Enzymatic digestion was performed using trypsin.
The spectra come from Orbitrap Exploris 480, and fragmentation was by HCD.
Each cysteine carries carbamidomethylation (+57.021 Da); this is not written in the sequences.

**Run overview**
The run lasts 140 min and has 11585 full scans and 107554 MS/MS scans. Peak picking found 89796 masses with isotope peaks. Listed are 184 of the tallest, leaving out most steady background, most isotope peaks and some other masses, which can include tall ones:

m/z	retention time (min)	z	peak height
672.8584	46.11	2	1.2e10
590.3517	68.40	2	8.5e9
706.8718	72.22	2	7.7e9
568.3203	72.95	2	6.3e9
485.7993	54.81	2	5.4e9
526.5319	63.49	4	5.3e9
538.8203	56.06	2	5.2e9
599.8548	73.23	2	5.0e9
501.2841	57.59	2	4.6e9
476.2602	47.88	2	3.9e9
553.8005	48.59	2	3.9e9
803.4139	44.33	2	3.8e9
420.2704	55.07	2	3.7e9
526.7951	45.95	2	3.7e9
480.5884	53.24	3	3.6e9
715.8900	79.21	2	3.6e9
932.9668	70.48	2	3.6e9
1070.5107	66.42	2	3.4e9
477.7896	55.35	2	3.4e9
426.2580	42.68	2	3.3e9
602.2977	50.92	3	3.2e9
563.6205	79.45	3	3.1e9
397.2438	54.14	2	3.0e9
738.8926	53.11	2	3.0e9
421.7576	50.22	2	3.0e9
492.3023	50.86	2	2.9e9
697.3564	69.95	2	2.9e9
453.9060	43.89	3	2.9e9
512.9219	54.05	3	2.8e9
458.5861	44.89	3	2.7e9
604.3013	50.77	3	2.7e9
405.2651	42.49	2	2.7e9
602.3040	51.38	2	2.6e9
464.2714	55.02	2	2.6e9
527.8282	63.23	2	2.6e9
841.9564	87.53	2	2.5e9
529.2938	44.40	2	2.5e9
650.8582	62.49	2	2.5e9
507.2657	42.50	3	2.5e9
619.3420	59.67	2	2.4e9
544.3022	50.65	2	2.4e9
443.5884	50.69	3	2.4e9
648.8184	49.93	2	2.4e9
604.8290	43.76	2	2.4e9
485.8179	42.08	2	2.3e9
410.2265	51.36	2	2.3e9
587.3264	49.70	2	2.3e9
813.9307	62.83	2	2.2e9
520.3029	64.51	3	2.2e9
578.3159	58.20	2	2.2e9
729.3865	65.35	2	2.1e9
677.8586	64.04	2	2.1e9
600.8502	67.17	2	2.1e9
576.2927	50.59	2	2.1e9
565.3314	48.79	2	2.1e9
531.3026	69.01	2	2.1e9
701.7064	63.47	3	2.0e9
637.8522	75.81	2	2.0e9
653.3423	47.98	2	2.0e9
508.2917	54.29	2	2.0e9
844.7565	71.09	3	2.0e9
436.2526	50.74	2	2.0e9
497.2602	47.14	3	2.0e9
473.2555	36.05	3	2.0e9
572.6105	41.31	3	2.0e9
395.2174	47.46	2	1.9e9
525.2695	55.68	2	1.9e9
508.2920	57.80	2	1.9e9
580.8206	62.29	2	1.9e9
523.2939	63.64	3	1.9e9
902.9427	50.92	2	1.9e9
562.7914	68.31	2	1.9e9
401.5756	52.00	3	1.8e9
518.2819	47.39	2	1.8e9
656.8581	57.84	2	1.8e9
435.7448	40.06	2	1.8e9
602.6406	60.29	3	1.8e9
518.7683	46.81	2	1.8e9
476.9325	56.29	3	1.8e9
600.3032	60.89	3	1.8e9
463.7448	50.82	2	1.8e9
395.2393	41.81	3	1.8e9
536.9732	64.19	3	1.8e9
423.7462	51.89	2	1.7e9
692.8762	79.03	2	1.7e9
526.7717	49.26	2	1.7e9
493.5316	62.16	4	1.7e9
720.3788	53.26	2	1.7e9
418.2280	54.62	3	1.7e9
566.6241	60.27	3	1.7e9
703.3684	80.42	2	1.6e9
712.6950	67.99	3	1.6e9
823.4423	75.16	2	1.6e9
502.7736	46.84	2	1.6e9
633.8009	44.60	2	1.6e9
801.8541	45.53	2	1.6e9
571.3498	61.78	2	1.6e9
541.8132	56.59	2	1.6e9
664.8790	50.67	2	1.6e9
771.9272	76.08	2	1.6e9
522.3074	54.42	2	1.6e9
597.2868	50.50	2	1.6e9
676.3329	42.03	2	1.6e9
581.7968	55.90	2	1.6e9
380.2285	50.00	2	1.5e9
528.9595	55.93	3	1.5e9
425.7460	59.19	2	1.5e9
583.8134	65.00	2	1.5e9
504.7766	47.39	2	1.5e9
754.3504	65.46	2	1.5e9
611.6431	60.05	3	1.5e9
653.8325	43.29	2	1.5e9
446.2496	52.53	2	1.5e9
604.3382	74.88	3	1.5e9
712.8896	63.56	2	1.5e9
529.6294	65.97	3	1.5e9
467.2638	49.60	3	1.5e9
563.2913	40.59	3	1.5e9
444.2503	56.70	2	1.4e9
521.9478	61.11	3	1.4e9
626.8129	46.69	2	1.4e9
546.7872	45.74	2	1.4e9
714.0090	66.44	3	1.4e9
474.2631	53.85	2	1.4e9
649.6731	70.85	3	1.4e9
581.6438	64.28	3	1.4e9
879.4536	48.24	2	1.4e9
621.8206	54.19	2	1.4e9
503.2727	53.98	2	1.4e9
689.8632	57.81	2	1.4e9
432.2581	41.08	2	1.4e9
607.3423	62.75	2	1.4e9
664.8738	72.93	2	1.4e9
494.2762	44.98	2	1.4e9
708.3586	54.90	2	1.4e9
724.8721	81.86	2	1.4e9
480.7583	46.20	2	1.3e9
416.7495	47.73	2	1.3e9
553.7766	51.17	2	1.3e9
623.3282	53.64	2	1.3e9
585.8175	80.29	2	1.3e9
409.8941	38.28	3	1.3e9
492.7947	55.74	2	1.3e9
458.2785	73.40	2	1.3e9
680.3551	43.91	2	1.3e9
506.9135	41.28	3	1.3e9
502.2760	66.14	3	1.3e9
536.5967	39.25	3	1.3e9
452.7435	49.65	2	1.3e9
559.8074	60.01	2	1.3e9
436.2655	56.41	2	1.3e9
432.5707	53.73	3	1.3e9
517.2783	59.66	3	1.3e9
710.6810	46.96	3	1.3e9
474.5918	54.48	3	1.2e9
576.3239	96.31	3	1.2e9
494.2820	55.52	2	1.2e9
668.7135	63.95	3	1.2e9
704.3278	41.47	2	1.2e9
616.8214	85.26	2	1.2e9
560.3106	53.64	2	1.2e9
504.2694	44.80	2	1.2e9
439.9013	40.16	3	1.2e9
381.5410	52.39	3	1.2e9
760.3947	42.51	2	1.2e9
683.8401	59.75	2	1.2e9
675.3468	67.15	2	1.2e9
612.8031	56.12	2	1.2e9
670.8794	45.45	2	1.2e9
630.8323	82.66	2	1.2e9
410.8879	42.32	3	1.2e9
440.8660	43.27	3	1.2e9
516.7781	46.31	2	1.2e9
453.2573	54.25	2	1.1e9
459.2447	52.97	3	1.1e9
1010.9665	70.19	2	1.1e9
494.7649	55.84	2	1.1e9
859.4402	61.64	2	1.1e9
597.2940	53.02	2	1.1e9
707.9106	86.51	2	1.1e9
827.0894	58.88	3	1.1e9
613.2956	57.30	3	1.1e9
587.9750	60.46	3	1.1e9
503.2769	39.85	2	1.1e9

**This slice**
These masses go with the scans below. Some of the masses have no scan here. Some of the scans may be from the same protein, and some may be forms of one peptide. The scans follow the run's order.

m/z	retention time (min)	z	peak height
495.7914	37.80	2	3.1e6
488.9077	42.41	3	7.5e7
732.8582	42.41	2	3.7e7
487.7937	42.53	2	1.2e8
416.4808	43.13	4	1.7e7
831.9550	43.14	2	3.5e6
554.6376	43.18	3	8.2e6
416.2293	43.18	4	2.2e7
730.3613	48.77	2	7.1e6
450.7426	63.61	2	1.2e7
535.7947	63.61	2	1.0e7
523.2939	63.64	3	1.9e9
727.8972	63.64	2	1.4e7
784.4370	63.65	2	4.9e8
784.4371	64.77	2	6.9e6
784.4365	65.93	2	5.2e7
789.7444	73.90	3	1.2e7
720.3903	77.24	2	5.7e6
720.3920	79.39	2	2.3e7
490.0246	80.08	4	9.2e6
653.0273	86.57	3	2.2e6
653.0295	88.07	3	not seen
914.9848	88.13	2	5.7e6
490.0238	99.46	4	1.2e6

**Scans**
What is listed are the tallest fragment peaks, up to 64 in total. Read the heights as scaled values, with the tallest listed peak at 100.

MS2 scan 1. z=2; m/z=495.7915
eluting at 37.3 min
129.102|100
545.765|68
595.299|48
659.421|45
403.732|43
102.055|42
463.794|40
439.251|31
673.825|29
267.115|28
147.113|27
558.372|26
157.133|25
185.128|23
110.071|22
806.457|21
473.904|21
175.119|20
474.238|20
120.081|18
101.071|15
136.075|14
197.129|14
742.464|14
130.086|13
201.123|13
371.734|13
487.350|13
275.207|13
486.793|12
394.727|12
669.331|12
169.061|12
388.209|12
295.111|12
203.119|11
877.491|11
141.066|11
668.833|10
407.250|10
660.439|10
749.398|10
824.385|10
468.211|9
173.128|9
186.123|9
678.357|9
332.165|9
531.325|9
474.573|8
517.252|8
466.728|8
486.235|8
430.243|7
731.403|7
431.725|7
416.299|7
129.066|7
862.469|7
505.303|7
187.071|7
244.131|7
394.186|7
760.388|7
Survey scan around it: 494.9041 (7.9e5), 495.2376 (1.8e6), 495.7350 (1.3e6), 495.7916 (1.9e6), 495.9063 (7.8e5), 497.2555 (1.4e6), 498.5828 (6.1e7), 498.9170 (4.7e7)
Sequence: LAM(ox)TAAIRK
Probability correct: 0.99
Source protein: fructose-bisphosphate aldolase (DW712_15390, A0A139KYC6, Bacteroides intestinalis)
Explained peaks: 147.113 [y1], 416.299 [y3], 558.372 [y5], 659.421 [y6], 806.457 [y7], 403.732 [y7^2], 877.491 [y8], 439.251 [y8^2], 185.128 [b2], 332.165 [b3], 129.102 [y1-H2O], 130.086 [y1-NH3], 371.734 [y7-CH4SO^2], 394.727 [y7-H2O^2], 407.250 [y8-CH4SO^2], 430.243 [y8-H2O^2], 486.235 [b5-H2O], 157.133 [a2], 463.794 [prec-CH4SO^2], 486.793 [prec-H2O^2], 244.131 [int(TAA)]

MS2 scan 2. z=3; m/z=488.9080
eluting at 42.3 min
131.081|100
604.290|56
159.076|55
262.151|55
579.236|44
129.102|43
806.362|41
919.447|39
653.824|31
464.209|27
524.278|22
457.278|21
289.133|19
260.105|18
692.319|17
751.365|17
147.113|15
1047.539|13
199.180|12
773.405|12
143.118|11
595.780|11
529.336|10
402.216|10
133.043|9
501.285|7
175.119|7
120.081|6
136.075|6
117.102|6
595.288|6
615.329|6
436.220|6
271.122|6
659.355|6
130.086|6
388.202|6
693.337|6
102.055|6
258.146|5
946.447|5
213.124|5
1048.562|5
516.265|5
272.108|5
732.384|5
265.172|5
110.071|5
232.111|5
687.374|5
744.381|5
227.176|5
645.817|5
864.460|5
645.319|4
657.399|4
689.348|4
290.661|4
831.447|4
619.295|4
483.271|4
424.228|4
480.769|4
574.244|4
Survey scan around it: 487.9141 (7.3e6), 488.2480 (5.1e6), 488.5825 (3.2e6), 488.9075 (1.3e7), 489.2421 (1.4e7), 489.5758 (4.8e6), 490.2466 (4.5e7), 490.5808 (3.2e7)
Sequence: SAVCKINIDSDSR
Probability correct: 0.99
Source protein: fructose-bisphosphate aldolase (DW712_15390, A0A139KYC6, Bacteroides intestinalis)
Explained peaks: 175.119 [y1], 262.151 [y2], 464.209 [y4], 579.236 [y5], 692.319 [y6], 806.362 [y7], 919.447 [y8], 1047.539 [y9], 524.278 [y9^2], 604.290 [y10^2], 653.824 [y11^2], 436.220 [y11^3], 689.348 [y12^2], 159.076 [b2], 258.146 [b3], 659.355 [b6], 595.288 [y10-H2O^2], 595.780 [y10-NH3^2], 131.081 [a2], 232.111 [int(VC-CO)], 260.105 [int(VC)], 289.133 [int(CK)], 388.202 [int(VCK)], 402.216 [int(CKI)], 501.285 [int(VCKI)], 133.043 [C(cam) immonium]

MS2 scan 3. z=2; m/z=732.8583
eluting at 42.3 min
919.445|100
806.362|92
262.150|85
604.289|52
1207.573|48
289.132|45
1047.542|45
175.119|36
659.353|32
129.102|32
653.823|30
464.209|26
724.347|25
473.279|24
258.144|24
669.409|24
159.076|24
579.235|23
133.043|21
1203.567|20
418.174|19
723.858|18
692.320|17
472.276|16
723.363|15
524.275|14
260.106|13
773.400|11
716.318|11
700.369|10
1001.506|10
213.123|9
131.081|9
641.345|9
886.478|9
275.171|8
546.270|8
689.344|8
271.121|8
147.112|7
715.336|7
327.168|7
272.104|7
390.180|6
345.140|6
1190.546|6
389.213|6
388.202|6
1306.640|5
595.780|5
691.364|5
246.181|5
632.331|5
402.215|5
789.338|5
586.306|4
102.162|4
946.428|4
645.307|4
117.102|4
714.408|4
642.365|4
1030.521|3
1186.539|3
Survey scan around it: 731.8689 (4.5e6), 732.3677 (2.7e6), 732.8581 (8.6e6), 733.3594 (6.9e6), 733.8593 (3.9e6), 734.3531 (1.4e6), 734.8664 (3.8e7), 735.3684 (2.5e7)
The same neutral mass as scan 2, at another charge and at about the same time. Shared peaks include scan 2's y6, y7, y8, y9, y9^2, y10^2, y11^2 and y12^2.
Sequence: SAVCKINIDSDSR
Probability correct: 0.99
Source protein: fructose-bisphosphate aldolase (DW712_15390, A0A139KYC6, Bacteroides intestinalis)
Explained peaks: 175.119 [y1], 262.150 [y2], 464.209 [y4], 579.235 [y5], 692.320 [y6], 806.362 [y7], 919.445 [y8], 1047.542 [y9], 524.275 [y9^2], 1207.573 [y10], 604.289 [y10^2], 1306.640 [y11], 653.823 [y11^2], 689.344 [y12^2], 159.076 [b2], 258.144 [b3], 418.174 [b4], 546.270 [b5], 659.353 [b6], 773.400 [b7], 886.478 [b8], 1001.506 [b9], 1203.567 [b11], 789.338 [y7-NH3], 1030.521 [y9-NH3], 1190.546 [y10-NH3], 595.780 [y10-NH3^2], 645.307 [y11-NH3^2], 641.345 [b6-H2O], 1186.539 [b11-NH3], 131.081 [a2], 390.180 [a4], 723.858 [prec-H2O^2], 724.347 [prec-NH3^2], 260.106 [int(VC)], 289.132 [int(CK)], 388.202 [int(VCK)], 402.215 [int(CKI)], 133.043 [C(cam) immonium]

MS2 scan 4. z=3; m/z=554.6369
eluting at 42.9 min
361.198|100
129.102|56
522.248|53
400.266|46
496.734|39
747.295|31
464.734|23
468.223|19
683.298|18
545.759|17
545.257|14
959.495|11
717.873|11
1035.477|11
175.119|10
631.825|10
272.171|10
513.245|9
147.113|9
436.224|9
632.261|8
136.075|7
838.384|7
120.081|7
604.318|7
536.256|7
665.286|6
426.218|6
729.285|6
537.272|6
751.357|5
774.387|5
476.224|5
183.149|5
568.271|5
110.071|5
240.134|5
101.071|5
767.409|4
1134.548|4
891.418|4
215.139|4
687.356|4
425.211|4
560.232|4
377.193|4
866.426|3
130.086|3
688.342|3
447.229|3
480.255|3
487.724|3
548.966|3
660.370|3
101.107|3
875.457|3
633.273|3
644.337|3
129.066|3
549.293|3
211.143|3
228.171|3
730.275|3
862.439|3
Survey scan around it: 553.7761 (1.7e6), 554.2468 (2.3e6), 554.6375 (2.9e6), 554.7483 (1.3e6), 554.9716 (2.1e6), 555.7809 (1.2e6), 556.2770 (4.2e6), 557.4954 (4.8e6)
Sequence: KVFAEKPAEFDPRK
Probability correct: 0.99
Source protein: fructose-bisphosphate aldolase (DW712_15390, A0A139KYC6, Bacteroides intestinalis)
Explained peaks: 147.113 [y1], 400.266 [y3], 862.439 [y7], 959.495 [y8], 480.255 [y8^2], 644.337 [y11^2], 717.873 [y12^2], 767.409 [y13^2], 228.171 [b2], 631.825 [b11^2], 129.102 [y1-H2O], 130.086 [y1-NH3], 774.387 [y6-NH3], 211.143 [b2-NH3], 101.107 [a1], 548.966 [prec-NH3^3], 120.081 [F immonium]

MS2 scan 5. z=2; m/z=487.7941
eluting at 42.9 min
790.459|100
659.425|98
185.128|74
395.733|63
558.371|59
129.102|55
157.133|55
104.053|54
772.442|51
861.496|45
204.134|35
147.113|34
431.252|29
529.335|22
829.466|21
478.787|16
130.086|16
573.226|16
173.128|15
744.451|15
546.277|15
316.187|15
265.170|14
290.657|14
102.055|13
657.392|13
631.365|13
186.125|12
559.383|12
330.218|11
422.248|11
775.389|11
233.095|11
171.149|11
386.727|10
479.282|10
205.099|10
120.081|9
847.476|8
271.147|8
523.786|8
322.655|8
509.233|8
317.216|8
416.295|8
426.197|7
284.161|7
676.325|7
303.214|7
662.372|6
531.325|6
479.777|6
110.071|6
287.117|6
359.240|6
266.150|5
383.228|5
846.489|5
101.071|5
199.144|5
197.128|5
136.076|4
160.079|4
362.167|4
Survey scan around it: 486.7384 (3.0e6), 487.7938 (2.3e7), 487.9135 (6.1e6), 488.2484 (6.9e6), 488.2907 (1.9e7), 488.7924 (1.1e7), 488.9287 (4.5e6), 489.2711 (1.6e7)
Compared with scan 1, this peptide measures about 15.99 Da lighter. The peaks in common include scan 1's b2, y1, y3, y5 and y6. Shifted by that mass, divided by the ion's charge: scan 1's y7 to 790.459, y7^2 to 395.733, y8 to 861.496, y8^2 to 431.252.
Sequence: LAMTAAIRK
Probability correct: 0.99
Source protein: fructose-bisphosphate aldolase (DW712_15390, A0A139KYC6, Bacteroides intestinalis)
Explained peaks: 147.113 [y1], 303.214 [y2], 416.295 [y3], 558.371 [y5], 659.425 [y6], 790.459 [y7], 395.733 [y7^2], 861.496 [y8], 431.252 [y8^2], 185.128 [b2], 129.102 [y1-H2O], 130.086 [y1-NH3], 772.442 [y7-H2O], 386.727 [y7-H2O^2], 422.248 [y8-H2O^2], 157.133 [a2], 478.787 [prec-H2O^2], 479.282 [prec-NH3^2], 205.099 [int(MT-CO)], 233.095 [int(MT)], 104.053 [M immonium]

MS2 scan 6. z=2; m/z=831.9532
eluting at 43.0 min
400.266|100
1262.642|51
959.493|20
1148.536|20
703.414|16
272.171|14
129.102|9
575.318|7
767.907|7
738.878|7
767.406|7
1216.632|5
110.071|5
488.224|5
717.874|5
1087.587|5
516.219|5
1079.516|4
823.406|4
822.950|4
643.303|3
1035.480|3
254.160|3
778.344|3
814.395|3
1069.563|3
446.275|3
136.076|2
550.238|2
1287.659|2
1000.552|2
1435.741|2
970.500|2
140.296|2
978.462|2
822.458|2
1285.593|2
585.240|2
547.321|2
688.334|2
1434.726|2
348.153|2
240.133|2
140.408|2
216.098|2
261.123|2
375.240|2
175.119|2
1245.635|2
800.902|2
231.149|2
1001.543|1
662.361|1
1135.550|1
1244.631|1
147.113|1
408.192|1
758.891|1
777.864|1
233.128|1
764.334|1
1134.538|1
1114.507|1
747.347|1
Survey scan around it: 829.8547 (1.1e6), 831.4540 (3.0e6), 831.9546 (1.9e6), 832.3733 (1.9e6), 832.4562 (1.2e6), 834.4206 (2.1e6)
Sequence: KVFAEKPAEFDPRK with an M+1 precursor
Probability correct: 0.99
Source protein: fructose-bisphosphate aldolase (DW712_15390, A0A139KYC6, Bacteroides intestinalis)
Explained peaks: 147.113 [y1], 400.266 [y3], 662.361 [y5], 959.493 [y8], 1087.587 [y9], 1216.632 [y10], 1287.659 [y11], 1434.726 [y12], 717.874 [y12^2], 767.406 [y13^2], 375.240 [b3], 446.275 [b4], 575.318 [b5], 703.414 [b6], 1000.552 [b9], 1262.642 [b11], 129.102 [y1-H2O], 758.891 [y13-NH3^2], 1244.631 [b11-H2O], 547.321 [a5], 822.458 [prec-H2O^2], 822.950 [prec-NH3^2], 254.160 [int(PR)], 348.153 [int(FAE)], 767.907 [y13^2 13C], 1245.635 [b11-H2O 13C], 1435.741 [y12 13C]

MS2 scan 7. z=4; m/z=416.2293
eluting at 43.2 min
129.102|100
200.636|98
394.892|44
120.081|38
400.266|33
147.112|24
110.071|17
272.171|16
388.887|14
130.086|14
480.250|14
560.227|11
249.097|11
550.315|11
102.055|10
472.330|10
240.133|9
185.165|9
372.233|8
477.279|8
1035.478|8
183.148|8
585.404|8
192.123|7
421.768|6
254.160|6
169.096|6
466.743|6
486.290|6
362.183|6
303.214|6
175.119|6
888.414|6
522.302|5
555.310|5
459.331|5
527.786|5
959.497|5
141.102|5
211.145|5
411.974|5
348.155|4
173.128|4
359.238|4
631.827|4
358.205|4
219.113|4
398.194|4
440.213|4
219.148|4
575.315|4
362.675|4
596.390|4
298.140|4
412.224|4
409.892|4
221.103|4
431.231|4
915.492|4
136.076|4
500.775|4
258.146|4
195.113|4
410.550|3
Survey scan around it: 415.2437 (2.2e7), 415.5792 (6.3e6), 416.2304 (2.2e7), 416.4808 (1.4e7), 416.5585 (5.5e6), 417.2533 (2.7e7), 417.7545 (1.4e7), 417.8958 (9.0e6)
Same neutral mass as scan 4, in a different charge state and at about the same time. The peaks in common include scan 4's b11^2, y1, y3, y8 and y8^2.
Sequence: KVFAEKPAEFDPRK
Probability correct: 0.99
Source protein: fructose-bisphosphate aldolase (DW712_15390, A0A139KYC6, Bacteroides intestinalis)
Explained peaks: 147.112 [y1], 303.214 [y2], 400.266 [y3], 200.636 [y3^2], 959.497 [y8], 480.250 [y8^2], 575.315 [b5], 500.775 [b9^2], 631.827 [b11^2], 129.102 [y1-H2O], 130.086 [y1-NH3], 192.123 [y3-NH3^2], 211.145 [b2-NH3], 411.974 [prec-NH3^4], 298.140 [int(PAE)], 348.155 [int(FAE)], 102.055 [E immonium], 120.081 [F immonium], 412.224 [prec-NH3^4 13C]

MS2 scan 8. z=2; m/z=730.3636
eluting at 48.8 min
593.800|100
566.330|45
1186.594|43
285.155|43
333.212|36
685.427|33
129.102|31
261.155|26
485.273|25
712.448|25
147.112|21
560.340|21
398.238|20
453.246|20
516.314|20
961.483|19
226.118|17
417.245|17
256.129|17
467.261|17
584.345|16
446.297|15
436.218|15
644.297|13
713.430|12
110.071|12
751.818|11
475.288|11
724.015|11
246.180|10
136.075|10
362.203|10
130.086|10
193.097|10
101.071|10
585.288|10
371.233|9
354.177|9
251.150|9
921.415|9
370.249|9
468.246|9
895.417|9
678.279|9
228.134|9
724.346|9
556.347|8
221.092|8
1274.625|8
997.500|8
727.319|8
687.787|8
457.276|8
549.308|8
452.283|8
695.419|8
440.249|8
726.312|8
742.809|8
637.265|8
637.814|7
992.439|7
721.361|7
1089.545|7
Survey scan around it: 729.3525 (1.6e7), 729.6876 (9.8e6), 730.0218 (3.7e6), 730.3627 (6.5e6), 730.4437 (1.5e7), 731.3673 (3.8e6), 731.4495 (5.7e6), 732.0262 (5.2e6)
Sequence: SSVPQEEVETINK
Probability correct: 0.98
Source protein: fructose-bisphosphate aldolase (DW712_15390, A0A139KYC6, Bacteroides intestinalis)
Explained peaks: 147.112 [y1], 261.155 [y2], 475.288 [y4], 961.483 [y8], 1089.545 [y9], 1186.594 [y10], 593.800 [y10^2], 129.102 [y1-H2O], 130.086 [y1-NH3], 457.276 [y4-H2O], 585.288 [y10-NH3^2], 256.129 [b3-H2O], 721.361 [prec-H2O^2], 101.071 [Q immonium]

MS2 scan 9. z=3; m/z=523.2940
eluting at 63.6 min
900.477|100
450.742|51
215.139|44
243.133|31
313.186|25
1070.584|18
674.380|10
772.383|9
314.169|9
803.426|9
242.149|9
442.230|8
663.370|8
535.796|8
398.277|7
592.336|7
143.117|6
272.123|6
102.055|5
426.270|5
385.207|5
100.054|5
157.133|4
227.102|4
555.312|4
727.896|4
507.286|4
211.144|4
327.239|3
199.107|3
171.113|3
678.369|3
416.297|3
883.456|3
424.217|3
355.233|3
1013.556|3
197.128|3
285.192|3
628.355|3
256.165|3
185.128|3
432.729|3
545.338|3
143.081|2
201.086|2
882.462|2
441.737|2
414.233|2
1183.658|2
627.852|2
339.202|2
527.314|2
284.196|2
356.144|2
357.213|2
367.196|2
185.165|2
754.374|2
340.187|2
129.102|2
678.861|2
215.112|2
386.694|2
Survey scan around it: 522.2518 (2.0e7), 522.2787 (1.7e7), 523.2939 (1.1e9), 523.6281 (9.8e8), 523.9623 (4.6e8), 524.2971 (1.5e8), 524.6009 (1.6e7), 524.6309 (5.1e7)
Sequence: LEAAIGIPEEELRK
Probability correct: 0.99
Source protein: fructose-bisphosphate aldolase (DW712_15390, A0A139KYC6, Bacteroides intestinalis)
Explained peaks: 416.297 [y3], 545.338 [y4], 674.380 [y5], 803.426 [y6], 900.477 [y7], 450.742 [y7^2], 1013.556 [y8], 507.286 [y8^2], 1070.584 [y9], 535.796 [y9^2], 1183.658 [y10], 592.336 [y10^2], 627.852 [y11^2], 663.370 [y12^2], 727.896 [y13^2], 243.133 [b2], 314.169 [b3], 385.207 [b4], 555.312 [b6], 129.102 [y1-H2O], 882.462 [y7-H2O], 883.456 [y7-NH3], 441.737 [y7-H2O^2], 442.230 [y7-NH3^2], 367.196 [b4-H2O], 215.139 [a2], 357.213 [a4], 527.314 [a6], 143.081 [int(AA)], 143.117 [int(IG-CO)], 157.133 [int(AI-CO)], 171.113 [int(IG)], 185.128 [int(AI)], 199.107 [int(PE-CO)], 201.086 [int(EA)], 211.144 [int(IP)], 227.102 [int(PE)], 242.149 [int(AIG)], 256.165 [int(AAI)], 272.123 [int(EAA)], 284.196 [int(IGI)], 313.186 [int(AAIG)], 340.187 [int(IPE)], 355.233 [int(AIGI)], 356.144 [int(PEE)], 754.374 [int(PEEELR)], 102.055 [E immonium], 628.355 [y11^2 13C]

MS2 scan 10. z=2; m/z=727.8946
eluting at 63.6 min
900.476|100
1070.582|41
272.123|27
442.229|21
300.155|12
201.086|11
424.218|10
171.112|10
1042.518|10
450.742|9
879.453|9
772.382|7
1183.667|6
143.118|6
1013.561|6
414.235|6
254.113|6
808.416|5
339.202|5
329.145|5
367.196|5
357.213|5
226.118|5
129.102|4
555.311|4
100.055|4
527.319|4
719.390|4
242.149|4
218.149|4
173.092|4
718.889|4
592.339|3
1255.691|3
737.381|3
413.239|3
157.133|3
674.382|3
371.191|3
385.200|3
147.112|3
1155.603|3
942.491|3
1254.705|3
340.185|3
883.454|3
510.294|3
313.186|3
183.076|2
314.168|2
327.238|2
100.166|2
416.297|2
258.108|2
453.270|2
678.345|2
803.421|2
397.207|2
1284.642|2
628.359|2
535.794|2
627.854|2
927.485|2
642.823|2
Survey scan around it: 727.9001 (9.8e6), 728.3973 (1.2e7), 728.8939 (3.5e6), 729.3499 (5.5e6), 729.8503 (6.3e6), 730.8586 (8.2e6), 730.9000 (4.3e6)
Relative to scan 9, the neutral mass is about 113.09 Da lighter. The two peak together, so the shorter may have broken off the longer in the ion source. Recurring here: that scan's y7, y7^2, y8, y9, y9^2, y10, y10^2 and y11^2. Shifted by that mass: that scan's b3 to 201.086 (b2 here), b4 to 272.123 (b3 here), b6 to 442.229 (b5 here).
Sequence: EAAIGIPEEELRK
Probability correct: 0.99
Source protein: fructose-bisphosphate aldolase (DW712_15390, A0A139KYC6, Bacteroides intestinalis)
Explained peaks: 147.112 [y1], 416.297 [y3], 674.382 [y5], 803.421 [y6], 900.476 [y7], 450.742 [y7^2], 1013.561 [y8], 1070.582 [y9], 535.794 [y9^2], 1183.667 [y10], 592.339 [y10^2], 1254.705 [y11], 627.854 [y11^2], 201.086 [b2], 272.123 [b3], 442.229 [b5], 555.311 [b6], 129.102 [y1-H2O], 883.454 [y7-NH3], 183.076 [b2-H2O], 254.113 [b3-H2O], 367.196 [b4-H2O], 424.218 [b5-H2O], 173.092 [a2], 414.235 [a5], 527.319 [a6], 718.889 [prec-H2O^2], 143.118 [int(IG-CO)], 171.112 [int(IG)], 242.149 [int(AIG)], 313.186 [int(AAIG)], 340.185 [int(IPE)], 397.207 [int(GIPE)], 628.359 [y11^2 13C], 719.390 [prec-H2O^2 13C]

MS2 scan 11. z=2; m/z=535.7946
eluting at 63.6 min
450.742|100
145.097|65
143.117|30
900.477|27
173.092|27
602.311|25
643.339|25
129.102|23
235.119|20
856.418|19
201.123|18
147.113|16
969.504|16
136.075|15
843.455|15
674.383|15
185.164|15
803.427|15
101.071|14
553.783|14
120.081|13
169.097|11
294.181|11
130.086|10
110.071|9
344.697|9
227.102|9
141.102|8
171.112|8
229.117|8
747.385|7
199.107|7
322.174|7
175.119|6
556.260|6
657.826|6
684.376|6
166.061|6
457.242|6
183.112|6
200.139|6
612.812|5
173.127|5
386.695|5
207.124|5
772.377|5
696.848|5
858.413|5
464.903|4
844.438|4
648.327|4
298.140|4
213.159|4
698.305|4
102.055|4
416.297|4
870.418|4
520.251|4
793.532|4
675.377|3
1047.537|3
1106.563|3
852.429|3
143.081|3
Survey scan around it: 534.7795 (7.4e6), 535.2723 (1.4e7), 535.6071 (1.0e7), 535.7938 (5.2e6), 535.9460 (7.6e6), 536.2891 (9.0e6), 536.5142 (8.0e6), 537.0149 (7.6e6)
Relative to scan 10, the neutral mass is about 384.20 Da lighter. The two peak together, so the shorter may have broken off the longer in the ion source. Shared peaks include scan 10's y1, y3, y5, y6, y7 and y7^2. Moved by the same mass: that scan's b6 to 171.112 (b2 here).
Sequence: GIPEEELRK
Probability correct: 0.99
Source protein: fructose-bisphosphate aldolase (DW712_15390, A0A139KYC6, Bacteroides intestinalis)
Explained peaks: 147.113 [y1], 416.297 [y3], 674.383 [y5], 803.427 [y6], 900.477 [y7], 450.742 [y7^2], 171.112 [b2], 129.102 [y1-H2O], 130.086 [y1-NH3], 143.117 [a2], 102.055 [E immonium]

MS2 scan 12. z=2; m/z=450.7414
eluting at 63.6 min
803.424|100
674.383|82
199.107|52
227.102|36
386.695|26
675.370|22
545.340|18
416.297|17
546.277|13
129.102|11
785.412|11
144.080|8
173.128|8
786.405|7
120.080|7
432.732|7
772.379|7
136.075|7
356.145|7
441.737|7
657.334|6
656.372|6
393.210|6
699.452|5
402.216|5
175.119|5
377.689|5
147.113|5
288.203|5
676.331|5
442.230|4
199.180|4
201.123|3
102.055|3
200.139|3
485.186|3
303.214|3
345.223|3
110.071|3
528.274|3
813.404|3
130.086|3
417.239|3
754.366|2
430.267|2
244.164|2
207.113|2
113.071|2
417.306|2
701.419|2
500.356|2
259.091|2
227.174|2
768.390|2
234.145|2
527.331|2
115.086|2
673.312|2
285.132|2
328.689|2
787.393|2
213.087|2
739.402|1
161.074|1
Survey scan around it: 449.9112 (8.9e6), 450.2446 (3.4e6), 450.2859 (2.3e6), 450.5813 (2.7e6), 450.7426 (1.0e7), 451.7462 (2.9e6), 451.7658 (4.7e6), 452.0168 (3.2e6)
Against scan 11, this peptide measures about 170.11 Da lighter. The two peak together, so the shorter may have broken off the longer in the ion source. Recurring here: scan 11's y1, y3, y5 and y6.
Sequence: PEEELRK
Probability correct: 0.99
Source protein: fructose-bisphosphate aldolase (DW712_15390, A0A139KYC6, Bacteroides intestinalis)
Explained peaks: 147.113 [y1], 303.214 [y2], 416.297 [y3], 545.340 [y4], 674.383 [y5], 803.424 [y6], 402.216 [y6^2], 227.102 [b2], 356.145 [b3], 485.186 [b4], 754.366 [b6], 377.689 [b6^2], 129.102 [y1-H2O], 130.086 [y1-NH3], 527.331 [y4-H2O], 656.372 [y5-H2O], 328.689 [y5-H2O^2], 785.412 [y6-H2O], 786.405 [y6-NH3], 393.210 [y6-H2O^2], 199.107 [a2], 441.737 [prec-H2O^2], 442.230 [prec-NH3^2], 259.091 [int(EE)], 528.274 [int(EELR)], 102.055 [E immonium]

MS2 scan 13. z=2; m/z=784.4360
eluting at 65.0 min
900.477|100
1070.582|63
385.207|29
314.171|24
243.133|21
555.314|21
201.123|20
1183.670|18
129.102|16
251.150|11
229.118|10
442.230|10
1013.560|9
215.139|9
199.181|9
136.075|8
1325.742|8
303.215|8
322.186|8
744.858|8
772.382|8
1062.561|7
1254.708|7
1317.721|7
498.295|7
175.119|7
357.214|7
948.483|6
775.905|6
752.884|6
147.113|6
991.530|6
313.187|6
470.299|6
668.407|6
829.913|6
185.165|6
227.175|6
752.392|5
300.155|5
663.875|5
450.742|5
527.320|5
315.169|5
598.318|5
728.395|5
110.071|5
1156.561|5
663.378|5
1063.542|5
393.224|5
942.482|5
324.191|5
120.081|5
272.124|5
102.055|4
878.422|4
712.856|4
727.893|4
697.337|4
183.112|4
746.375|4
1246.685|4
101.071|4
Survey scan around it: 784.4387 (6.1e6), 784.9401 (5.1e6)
The same neutral mass as scan 9, at another charge. The peaks in common include that scan's b6, y7, y7^2, y8, y9, y10, y12^2 and y13^2.
Sequence: LEAAIGIPEEELRK
Probability correct: 0.99
Source protein: fructose-bisphosphate aldolase (DW712_15390, A0A139KYC6, Bacteroides intestinalis)
Explained peaks: 147.113 [y1], 303.215 [y2], 900.477 [y7], 450.742 [y7^2], 1013.560 [y8], 1070.582 [y9], 1183.670 [y10], 1254.708 [y11], 1325.742 [y12], 663.378 [y12^2], 727.893 [y13^2], 243.133 [b2], 314.171 [b3], 385.207 [b4], 498.295 [b5], 555.314 [b6], 129.102 [y1-H2O], 442.230 [y7-NH3^2], 215.139 [a2], 357.214 [a4], 470.299 [a5], 527.320 [a6], 272.124 [int(EAA)], 313.187 [int(AAIG)], 102.055 [E immonium], 663.875 [y12^2 13C], 728.395 [y13^2 13C]

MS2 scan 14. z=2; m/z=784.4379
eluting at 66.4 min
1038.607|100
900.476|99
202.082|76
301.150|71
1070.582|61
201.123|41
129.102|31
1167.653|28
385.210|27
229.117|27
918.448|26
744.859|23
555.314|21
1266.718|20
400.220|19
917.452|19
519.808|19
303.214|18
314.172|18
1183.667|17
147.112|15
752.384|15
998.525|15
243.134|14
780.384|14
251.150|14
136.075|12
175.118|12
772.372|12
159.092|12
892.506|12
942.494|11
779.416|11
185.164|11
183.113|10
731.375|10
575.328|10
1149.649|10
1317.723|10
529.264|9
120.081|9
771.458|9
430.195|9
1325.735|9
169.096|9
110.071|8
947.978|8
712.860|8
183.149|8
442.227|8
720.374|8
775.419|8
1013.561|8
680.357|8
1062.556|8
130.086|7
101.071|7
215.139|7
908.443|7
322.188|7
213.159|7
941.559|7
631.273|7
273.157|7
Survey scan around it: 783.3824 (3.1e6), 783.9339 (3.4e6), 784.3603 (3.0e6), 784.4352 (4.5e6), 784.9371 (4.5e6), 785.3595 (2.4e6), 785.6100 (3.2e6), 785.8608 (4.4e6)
Same neutral mass as scan 9, at another charge, but 3 min later. The peaks in common include that scan's b2, b3, b4, b6, y7, y8, y9 and y10.
Sequence: LEAAIGIPEEELRK
Probability correct: 0.99
Source protein: fructose-bisphosphate aldolase (DW712_15390, A0A139KYC6, Bacteroides intestinalis)
Explained peaks: 147.112 [y1], 303.214 [y2], 900.476 [y7], 1013.561 [y8], 1070.582 [y9], 1183.667 [y10], 1325.735 [y12], 243.134 [b2], 314.172 [b3], 385.210 [b4], 555.314 [b6], 129.102 [y1-H2O], 130.086 [y1-NH3], 442.227 [y7-NH3^2], 215.139 [a2]
Likely also present: SNVVEPGIFHQVIK (2+, m/z 783.94): 202.082 [b2], 301.150 [b3], 400.220 [b4], 529.264 [b5], 941.559 [y8], 1038.607 [y9], 1167.653 [y10], 1266.718 [y11]

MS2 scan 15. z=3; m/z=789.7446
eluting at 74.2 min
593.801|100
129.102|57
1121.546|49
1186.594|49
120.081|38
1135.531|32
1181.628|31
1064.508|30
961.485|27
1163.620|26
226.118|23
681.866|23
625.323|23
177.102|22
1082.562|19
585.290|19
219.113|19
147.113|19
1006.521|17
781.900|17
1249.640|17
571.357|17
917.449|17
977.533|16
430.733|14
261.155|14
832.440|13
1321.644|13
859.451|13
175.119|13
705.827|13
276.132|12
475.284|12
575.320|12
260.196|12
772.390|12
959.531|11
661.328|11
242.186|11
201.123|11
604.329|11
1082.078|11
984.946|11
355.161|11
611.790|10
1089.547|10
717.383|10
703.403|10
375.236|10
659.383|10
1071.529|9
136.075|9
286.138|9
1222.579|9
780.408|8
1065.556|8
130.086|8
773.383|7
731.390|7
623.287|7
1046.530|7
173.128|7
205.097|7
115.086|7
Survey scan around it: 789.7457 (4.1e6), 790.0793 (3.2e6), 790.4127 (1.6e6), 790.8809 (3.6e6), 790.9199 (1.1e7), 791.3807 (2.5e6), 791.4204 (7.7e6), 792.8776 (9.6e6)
Relative to scan 8, the neutral mass is about 907.50 Da heavier. Shared peaks include that scan's y1, y2, y4, y8, y9, y10 and y10^2.
Sequence: GFPIVLHGSSSVPQEEVETINK
Probability correct: 0.99
Source protein: fructose-bisphosphate aldolase (DW712_15390, A0A139KYC6, Bacteroides intestinalis)
Explained peaks: 147.113 [y1], 261.155 [y2], 475.284 [y4], 604.329 [y5], 703.403 [y6], 832.440 [y7], 961.485 [y8], 1089.547 [y9], 1186.594 [y10], 593.801 [y10^2], 205.097 [b2], 1082.562 [b11], 1181.628 [b12], 129.102 [y1-H2O], 130.086 [y1-NH3], 1071.529 [y9-H2O], 585.290 [y10-NH3^2], 1163.620 [b12-H2O], 177.102 [a2], 226.118 [int(PQ)], 355.161 [int(PQE)], 120.081 [F immonium]

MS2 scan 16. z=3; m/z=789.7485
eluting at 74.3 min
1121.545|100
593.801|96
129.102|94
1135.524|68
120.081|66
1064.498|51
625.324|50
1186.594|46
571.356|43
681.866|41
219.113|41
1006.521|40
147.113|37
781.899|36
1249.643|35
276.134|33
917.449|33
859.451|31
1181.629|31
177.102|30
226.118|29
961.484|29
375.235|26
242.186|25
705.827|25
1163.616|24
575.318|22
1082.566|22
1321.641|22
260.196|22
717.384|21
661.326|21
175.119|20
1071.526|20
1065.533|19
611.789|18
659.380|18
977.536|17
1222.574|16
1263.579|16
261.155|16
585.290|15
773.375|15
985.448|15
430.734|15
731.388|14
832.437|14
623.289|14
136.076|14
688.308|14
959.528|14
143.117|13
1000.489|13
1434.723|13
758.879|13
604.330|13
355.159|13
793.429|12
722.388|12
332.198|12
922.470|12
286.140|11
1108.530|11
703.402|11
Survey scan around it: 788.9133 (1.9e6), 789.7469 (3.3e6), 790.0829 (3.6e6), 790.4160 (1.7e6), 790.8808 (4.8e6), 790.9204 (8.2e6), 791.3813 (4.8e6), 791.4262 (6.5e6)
Same precursor as scan 15 and at about the same time. Recurring here: scan 15's y1, y2, y5, y6, y7, y8, y10 and y10^2.
Sequence: GFPIVLHGSSSVPQEEVETINK
Probability correct: 0.90
Source protein: fructose-bisphosphate aldolase (DW712_15390, A0A139KYC6, Bacteroides intestinalis)
Explained peaks: 147.113 [y1], 261.155 [y2], 604.330 [y5], 703.402 [y6], 832.437 [y7], 961.484 [y8], 1186.594 [y10], 593.801 [y10^2], 1082.566 [b11], 1181.629 [b12], 129.102 [y1-H2O], 1071.526 [y9-H2O], 585.290 [y10-NH3^2], 1163.616 [b12-H2O], 177.102 [a2], 355.159 [int(PQE)], 120.081 [F immonium]

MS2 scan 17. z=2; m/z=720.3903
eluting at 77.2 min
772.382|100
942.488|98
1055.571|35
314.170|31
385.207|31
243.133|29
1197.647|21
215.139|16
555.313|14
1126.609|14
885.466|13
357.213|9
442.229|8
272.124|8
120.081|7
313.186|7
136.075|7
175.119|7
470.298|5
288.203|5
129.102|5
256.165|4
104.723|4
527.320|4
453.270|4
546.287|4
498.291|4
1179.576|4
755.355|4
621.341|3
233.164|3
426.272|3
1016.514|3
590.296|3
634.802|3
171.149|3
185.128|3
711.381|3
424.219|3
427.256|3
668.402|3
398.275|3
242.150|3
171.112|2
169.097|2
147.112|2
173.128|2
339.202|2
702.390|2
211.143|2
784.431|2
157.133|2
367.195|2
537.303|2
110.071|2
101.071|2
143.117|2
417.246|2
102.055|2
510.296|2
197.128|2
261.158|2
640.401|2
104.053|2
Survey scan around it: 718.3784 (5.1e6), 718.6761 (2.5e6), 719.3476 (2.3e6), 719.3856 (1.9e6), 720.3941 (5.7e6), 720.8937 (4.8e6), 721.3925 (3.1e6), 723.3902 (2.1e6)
Against scan 13, this peptide measures about 128.09 Da lighter. Recurring here: scan 13's b2, b3, b4, b5 and b6. Shifted by that mass: that scan's y2 to 175.119 (y1 here), y7 to 772.382 (y6 here), y8 to 885.466 (y7 here), y9 to 942.488 (y8 here), y10 to 1055.571 (y9 here).
Sequence: LEAAIGIPEEELR
Probability correct: 0.99
Source protein: fructose-bisphosphate aldolase (DW712_15390, A0A139KYC6, Bacteroides intestinalis)
Explained peaks: 175.119 [y1], 288.203 [y2], 417.246 [y3], 546.287 [y4], 772.382 [y6], 885.466 [y7], 942.488 [y8], 1055.571 [y9], 1126.609 [y10], 1197.647 [y11], 243.133 [b2], 314.170 [b3], 385.207 [b4], 498.291 [b5], 555.313 [b6], 668.402 [b7], 755.355 [y6-NH3], 367.195 [b4-H2O], 537.303 [b6-H2O], 215.139 [a2], 357.213 [a4], 470.298 [a5], 527.320 [a6], 640.401 [a7], 711.381 [prec-H2O^2], 143.117 [int(IG-CO)], 157.133 [int(AI-CO)], 171.112 [int(IG)], 185.128 [int(AI)], 211.143 [int(IP)], 242.150 [int(AIG)], 256.165 [int(AAI)], 272.124 [int(EAA)], 313.186 [int(AAIG)], 102.055 [E immonium]

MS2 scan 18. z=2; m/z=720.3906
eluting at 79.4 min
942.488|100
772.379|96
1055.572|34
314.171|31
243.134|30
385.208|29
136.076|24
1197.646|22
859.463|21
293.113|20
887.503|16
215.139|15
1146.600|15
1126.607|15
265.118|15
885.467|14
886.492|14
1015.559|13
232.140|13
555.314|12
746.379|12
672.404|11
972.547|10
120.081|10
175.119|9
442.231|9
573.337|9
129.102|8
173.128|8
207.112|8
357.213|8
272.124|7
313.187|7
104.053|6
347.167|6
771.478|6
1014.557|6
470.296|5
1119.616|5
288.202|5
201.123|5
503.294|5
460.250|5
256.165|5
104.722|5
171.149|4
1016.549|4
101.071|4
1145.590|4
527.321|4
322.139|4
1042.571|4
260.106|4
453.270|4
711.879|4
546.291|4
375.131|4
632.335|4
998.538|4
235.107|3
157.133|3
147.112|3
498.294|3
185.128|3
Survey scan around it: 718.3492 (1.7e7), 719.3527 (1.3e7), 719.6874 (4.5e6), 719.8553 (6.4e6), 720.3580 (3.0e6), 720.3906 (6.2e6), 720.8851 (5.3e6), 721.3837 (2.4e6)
Same precursor as scan 17, but 2 min later. The peaks in common include that scan's y2, y4, y6, y7, y8, y9, y10 and y11.
Sequence: LEAAIGIPEEELR
Probability correct: 0.99
Source protein: fructose-bisphosphate aldolase (DW712_15390, A0A139KYC6, Bacteroides intestinalis)
Explained peaks: 175.119 [y1], 288.202 [y2], 546.291 [y4], 772.379 [y6], 885.467 [y7], 942.488 [y8], 1055.572 [y9], 1126.607 [y10], 1197.646 [y11], 243.134 [b2], 314.171 [b3], 385.208 [b4], 498.294 [b5], 555.314 [b6], 215.139 [a2], 357.213 [a4], 470.296 [a5], 527.321 [a6], 711.879 [prec-NH3^2], 157.133 [int(AI-CO)], 185.128 [int(AI)], 256.165 [int(AAI)], 272.124 [int(EAA)], 313.187 [int(AAIG)]
Likely also present: YEMQDVVIIDGR (2+, m/z 719.35): 232.140 [y2], 293.113 [b2], 347.167 [y3], 460.250 [y4], 573.337 [y5], 672.404 [y6], 886.492 [y8], 1014.557 [y9], 1145.590 [y10]

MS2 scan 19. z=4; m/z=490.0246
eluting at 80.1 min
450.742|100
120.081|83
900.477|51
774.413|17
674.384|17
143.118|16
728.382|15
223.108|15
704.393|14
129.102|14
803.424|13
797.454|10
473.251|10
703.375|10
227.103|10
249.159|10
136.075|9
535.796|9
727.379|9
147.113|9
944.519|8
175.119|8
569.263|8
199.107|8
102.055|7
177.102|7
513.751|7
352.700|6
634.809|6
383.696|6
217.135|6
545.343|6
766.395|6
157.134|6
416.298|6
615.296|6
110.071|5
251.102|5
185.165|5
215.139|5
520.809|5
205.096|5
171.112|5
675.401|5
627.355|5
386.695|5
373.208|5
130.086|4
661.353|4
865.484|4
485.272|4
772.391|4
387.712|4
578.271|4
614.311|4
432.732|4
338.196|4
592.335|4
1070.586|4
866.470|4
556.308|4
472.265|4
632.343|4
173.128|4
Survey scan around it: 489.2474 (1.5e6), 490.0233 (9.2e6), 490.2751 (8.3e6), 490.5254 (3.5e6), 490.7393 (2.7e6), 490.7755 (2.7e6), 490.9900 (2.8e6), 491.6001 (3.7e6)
Against scan 14, the neutral mass is about 389.21 Da heavier. The peaks in common include scan 14's y1, y7 and y9. Shifted by that mass: scan 14's b2 to 632.343 (b6 here), b3 to 703.375 (b7 here), b4 to 774.413 (b8 here), b6 to 944.519 (b10 here).
Sequence: FGGKLEAAIGIPEEELRK
Probability correct: 0.99
Source protein: fructose-bisphosphate aldolase (DW712_15390, A0A139KYC6, Bacteroides intestinalis)
Explained peaks: 147.113 [y1], 416.298 [y3], 545.343 [y4], 674.384 [y5], 803.424 [y6], 900.477 [y7], 450.742 [y7^2], 1070.586 [y9], 535.796 [y9^2], 592.335 [y10^2], 205.096 [b2], 632.343 [b6], 703.375 [b7], 774.413 [b8], 387.712 [b8^2], 944.519 [b10], 129.102 [y1-H2O], 130.086 [y1-NH3], 177.102 [a2], 143.118 [int(IG-CO)], 171.112 [int(IG)], 199.107 [int(PE-CO)], 227.103 [int(PE)], 102.055 [E immonium], 120.081 [F immonium]

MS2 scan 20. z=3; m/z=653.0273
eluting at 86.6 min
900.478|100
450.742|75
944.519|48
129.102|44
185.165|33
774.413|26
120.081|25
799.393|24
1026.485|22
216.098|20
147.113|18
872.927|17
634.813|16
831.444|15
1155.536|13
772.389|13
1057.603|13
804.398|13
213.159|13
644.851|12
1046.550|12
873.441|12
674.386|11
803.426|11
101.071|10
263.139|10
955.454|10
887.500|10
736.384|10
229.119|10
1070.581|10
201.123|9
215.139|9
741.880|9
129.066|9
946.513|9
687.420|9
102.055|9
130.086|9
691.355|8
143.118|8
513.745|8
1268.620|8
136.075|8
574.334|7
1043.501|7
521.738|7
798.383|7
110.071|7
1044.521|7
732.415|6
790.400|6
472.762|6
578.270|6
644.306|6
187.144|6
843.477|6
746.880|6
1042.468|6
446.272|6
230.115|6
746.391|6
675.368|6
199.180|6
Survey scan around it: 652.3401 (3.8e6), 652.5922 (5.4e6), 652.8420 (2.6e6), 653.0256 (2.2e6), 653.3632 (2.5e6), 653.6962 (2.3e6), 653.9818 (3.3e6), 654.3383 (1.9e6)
Same neutral mass as scan 19, in a different charge state, but 6 min later. Shared peaks include that scan's b8, b10, y1, y5, y6, y7, y7^2 and y9.
Sequence: FGGKLEAAIGIPEEELRK
Probability correct: 0.90
Source protein: fructose-bisphosphate aldolase (DW712_15390, A0A139KYC6, Bacteroides intestinalis)
Explained peaks: 147.113 [y1], 674.386 [y5], 803.426 [y6], 900.478 [y7], 450.742 [y7^2], 1070.581 [y9], 774.413 [b8], 887.500 [b9], 944.519 [b10], 472.762 [b10^2], 1057.603 [b11], 129.102 [y1-H2O], 130.086 [y1-NH3], 102.055 [E immonium], 120.081 [F immonium]

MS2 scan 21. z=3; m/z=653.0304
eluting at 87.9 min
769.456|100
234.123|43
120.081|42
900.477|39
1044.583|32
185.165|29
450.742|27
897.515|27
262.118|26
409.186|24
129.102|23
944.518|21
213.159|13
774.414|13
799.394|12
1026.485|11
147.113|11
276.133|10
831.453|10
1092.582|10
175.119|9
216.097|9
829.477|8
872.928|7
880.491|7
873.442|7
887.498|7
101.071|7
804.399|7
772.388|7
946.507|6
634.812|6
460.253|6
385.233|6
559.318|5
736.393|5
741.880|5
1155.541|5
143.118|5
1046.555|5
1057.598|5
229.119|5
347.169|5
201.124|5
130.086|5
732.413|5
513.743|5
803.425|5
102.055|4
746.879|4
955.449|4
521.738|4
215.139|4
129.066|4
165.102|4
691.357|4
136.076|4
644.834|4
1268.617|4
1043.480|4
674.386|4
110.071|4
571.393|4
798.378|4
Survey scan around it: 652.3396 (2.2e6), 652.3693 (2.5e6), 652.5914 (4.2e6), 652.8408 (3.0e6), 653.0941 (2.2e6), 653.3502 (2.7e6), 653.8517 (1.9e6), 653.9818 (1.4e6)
The same neutral mass as scan 19, at another charge, but 8 min later. Shared peaks include that scan's b8, b10, y1, y5, y6, y7 and y7^2.
Sequence: FGGKLEAAIGIPEEELRK
Probability correct: 0.90
Source protein: fructose-bisphosphate aldolase (DW712_15390, A0A139KYC6, Bacteroides intestinalis)
Explained peaks: 147.113 [y1], 674.386 [y5], 803.425 [y6], 900.477 [y7], 450.742 [y7^2], 262.118 [b3], 774.414 [b8], 887.498 [b9], 944.518 [b10], 1057.598 [b11], 129.102 [y1-H2O], 130.086 [y1-NH3], 234.123 [a3], 102.055 [E immonium], 120.081 [F immonium]

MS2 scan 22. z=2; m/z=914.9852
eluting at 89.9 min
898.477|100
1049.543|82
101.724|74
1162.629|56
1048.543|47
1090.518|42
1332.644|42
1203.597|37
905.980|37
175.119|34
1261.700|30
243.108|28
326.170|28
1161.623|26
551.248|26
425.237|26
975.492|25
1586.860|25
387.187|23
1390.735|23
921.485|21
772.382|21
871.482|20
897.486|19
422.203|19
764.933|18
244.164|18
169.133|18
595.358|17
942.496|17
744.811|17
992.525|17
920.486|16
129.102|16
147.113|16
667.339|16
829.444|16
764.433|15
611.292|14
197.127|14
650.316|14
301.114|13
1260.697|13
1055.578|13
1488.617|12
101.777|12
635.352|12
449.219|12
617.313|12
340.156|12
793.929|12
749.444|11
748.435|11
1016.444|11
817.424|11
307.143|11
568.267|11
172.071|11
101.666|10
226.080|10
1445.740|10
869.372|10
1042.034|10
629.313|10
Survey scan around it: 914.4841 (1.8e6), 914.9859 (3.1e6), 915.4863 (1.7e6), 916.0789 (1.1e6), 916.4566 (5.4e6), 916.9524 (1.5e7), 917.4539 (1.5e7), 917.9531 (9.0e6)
Sequence: QNPVEVIGAGDIGAGVGFK with an M+1 precursor
Probability correct: 0.90
Source protein: Elongation factor G (fusA, Q8A474, Bacteroides thetaiotaomicron)
Explained peaks: 147.113 [y1], 635.352 [y7], 748.435 [y8], 920.486 [y10], 1048.543 [y12], 1161.623 [y13], 1260.697 [y14], 243.108 [b2], 340.156 [b3], 568.267 [b5], 667.339 [b6], 129.102 [y1-H2O], 226.080 [b2-NH3], 422.203 [b4-NH3], 551.248 [b5-NH3], 650.316 [b6-NH3], 905.980 [prec-NH3^2], 301.114 [int(GAGD)], 326.170 [int(PVE)], 425.237 [int(PVEV)], 749.444 [y8 13C], 921.485 [y10 13C], 1049.543 [y12 13C], 1162.629 [y13 13C], 1261.700 [y14 13C]

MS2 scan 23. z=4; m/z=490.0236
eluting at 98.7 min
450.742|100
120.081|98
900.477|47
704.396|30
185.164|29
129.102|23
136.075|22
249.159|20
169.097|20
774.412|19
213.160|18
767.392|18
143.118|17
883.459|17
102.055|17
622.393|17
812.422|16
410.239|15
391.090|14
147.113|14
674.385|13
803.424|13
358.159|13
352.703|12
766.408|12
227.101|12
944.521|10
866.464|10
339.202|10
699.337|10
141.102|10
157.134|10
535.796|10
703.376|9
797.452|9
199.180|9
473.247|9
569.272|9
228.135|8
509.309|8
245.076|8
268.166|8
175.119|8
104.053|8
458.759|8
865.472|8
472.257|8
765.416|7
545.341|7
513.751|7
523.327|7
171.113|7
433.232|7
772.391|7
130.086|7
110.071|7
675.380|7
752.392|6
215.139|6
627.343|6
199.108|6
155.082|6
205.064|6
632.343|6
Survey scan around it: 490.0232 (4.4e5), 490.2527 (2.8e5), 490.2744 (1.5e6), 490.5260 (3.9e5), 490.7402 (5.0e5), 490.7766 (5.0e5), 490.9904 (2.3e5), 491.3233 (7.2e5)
The same precursor as scan 19, but 19 min later. Shared peaks include that scan's b10, y1, y4, y5, y6, y7, y7^2 and y9^2.
Sequence: FGGKLEAAIGIPEEELRK
Probability correct: 0.99
Source protein: fructose-bisphosphate aldolase (DW712_15390, A0A139KYC6, Bacteroides intestinalis)
Explained peaks: 147.113 [y1], 545.341 [y4], 674.385 [y5], 803.424 [y6], 900.477 [y7], 450.742 [y7^2], 535.796 [y9^2], 632.343 [b6], 703.376 [b7], 774.412 [b8], 944.521 [b10], 129.102 [y1-H2O], 130.086 [y1-NH3], 883.459 [y7-NH3], 675.380 [a7], 268.166 [int(GIP)], 102.055 [E immonium], 120.081 [F immonium]

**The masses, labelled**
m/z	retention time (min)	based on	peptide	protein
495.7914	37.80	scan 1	LAM(ox)TAAIRK	fructose-bisphosphate aldolase (A0A139KYC6)
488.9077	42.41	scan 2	SAVCKINIDSDSR	fructose-bisphosphate aldolase (A0A139KYC6)
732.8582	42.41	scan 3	SAVCKINIDSDSR	fructose-bisphosphate aldolase (A0A139KYC6)
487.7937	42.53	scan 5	LAMTAAIRK	fructose-bisphosphate aldolase (A0A139KYC6)
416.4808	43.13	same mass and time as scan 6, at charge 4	KVFAEKPAEFDPRK with an M+1 precursor	fructose-bisphosphate aldolase (A0A139KYC6)
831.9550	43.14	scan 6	KVFAEKPAEFDPRK with an M+1 precursor	fructose-bisphosphate aldolase (A0A139KYC6)
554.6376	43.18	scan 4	KVFAEKPAEFDPRK	fructose-bisphosphate aldolase (A0A139KYC6)
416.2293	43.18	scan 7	KVFAEKPAEFDPRK	fructose-bisphosphate aldolase (A0A139KYC6)
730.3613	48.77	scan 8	SSVPQEEVETINK	fructose-bisphosphate aldolase (A0A139KYC6)
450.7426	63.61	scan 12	PEEELRK	fructose-bisphosphate aldolase (A0A139KYC6)
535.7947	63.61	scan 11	GIPEEELRK	fructose-bisphosphate aldolase (A0A139KYC6)
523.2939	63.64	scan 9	LEAAIGIPEEELRK	fructose-bisphosphate aldolase (A0A139KYC6)
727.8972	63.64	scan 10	EAAIGIPEEELRK	fructose-bisphosphate aldolase (A0A139KYC6)
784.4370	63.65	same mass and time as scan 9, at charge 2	LEAAIGIPEEELRK	fructose-bisphosphate aldolase (A0A139KYC6)
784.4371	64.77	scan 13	LEAAIGIPEEELRK	fructose-bisphosphate aldolase (A0A139KYC6)
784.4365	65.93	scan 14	LEAAIGIPEEELRK	fructose-bisphosphate aldolase (A0A139KYC6)
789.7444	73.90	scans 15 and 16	GFPIVLHGSSSVPQEEVETINK	fructose-bisphosphate aldolase (A0A139KYC6)
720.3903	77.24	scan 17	LEAAIGIPEEELR	fructose-bisphosphate aldolase (A0A139KYC6)
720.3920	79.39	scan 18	LEAAIGIPEEELR	fructose-bisphosphate aldolase (A0A139KYC6)
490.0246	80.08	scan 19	FGGKLEAAIGIPEEELRK	fructose-bisphosphate aldolase (A0A139KYC6)
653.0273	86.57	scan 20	FGGKLEAAIGIPEEELRK	fructose-bisphosphate aldolase (A0A139KYC6)
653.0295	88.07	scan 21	FGGKLEAAIGIPEEELRK	fructose-bisphosphate aldolase (A0A139KYC6)
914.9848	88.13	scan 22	QNPVEVIGAGDIGAGVGFK with an M+1 precursor	fusA
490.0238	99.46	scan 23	FGGKLEAAIGIPEEELRK	fructose-bisphosphate aldolase (A0A139KYC6)

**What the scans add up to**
- Scans 1, 2, 3, 4, 5, 6, 7, 8, 9, 10, 11, 12, 13, 14, 15, 16, 17, 18, 19, 20, 21 and 23: 11 peptides of fructose-bisphosphate aldolase (DW712_15390, A0A139KYC6, Bacteroides intestinalis). These scans cover residues 228-267 and 271-305 of its 334 residues.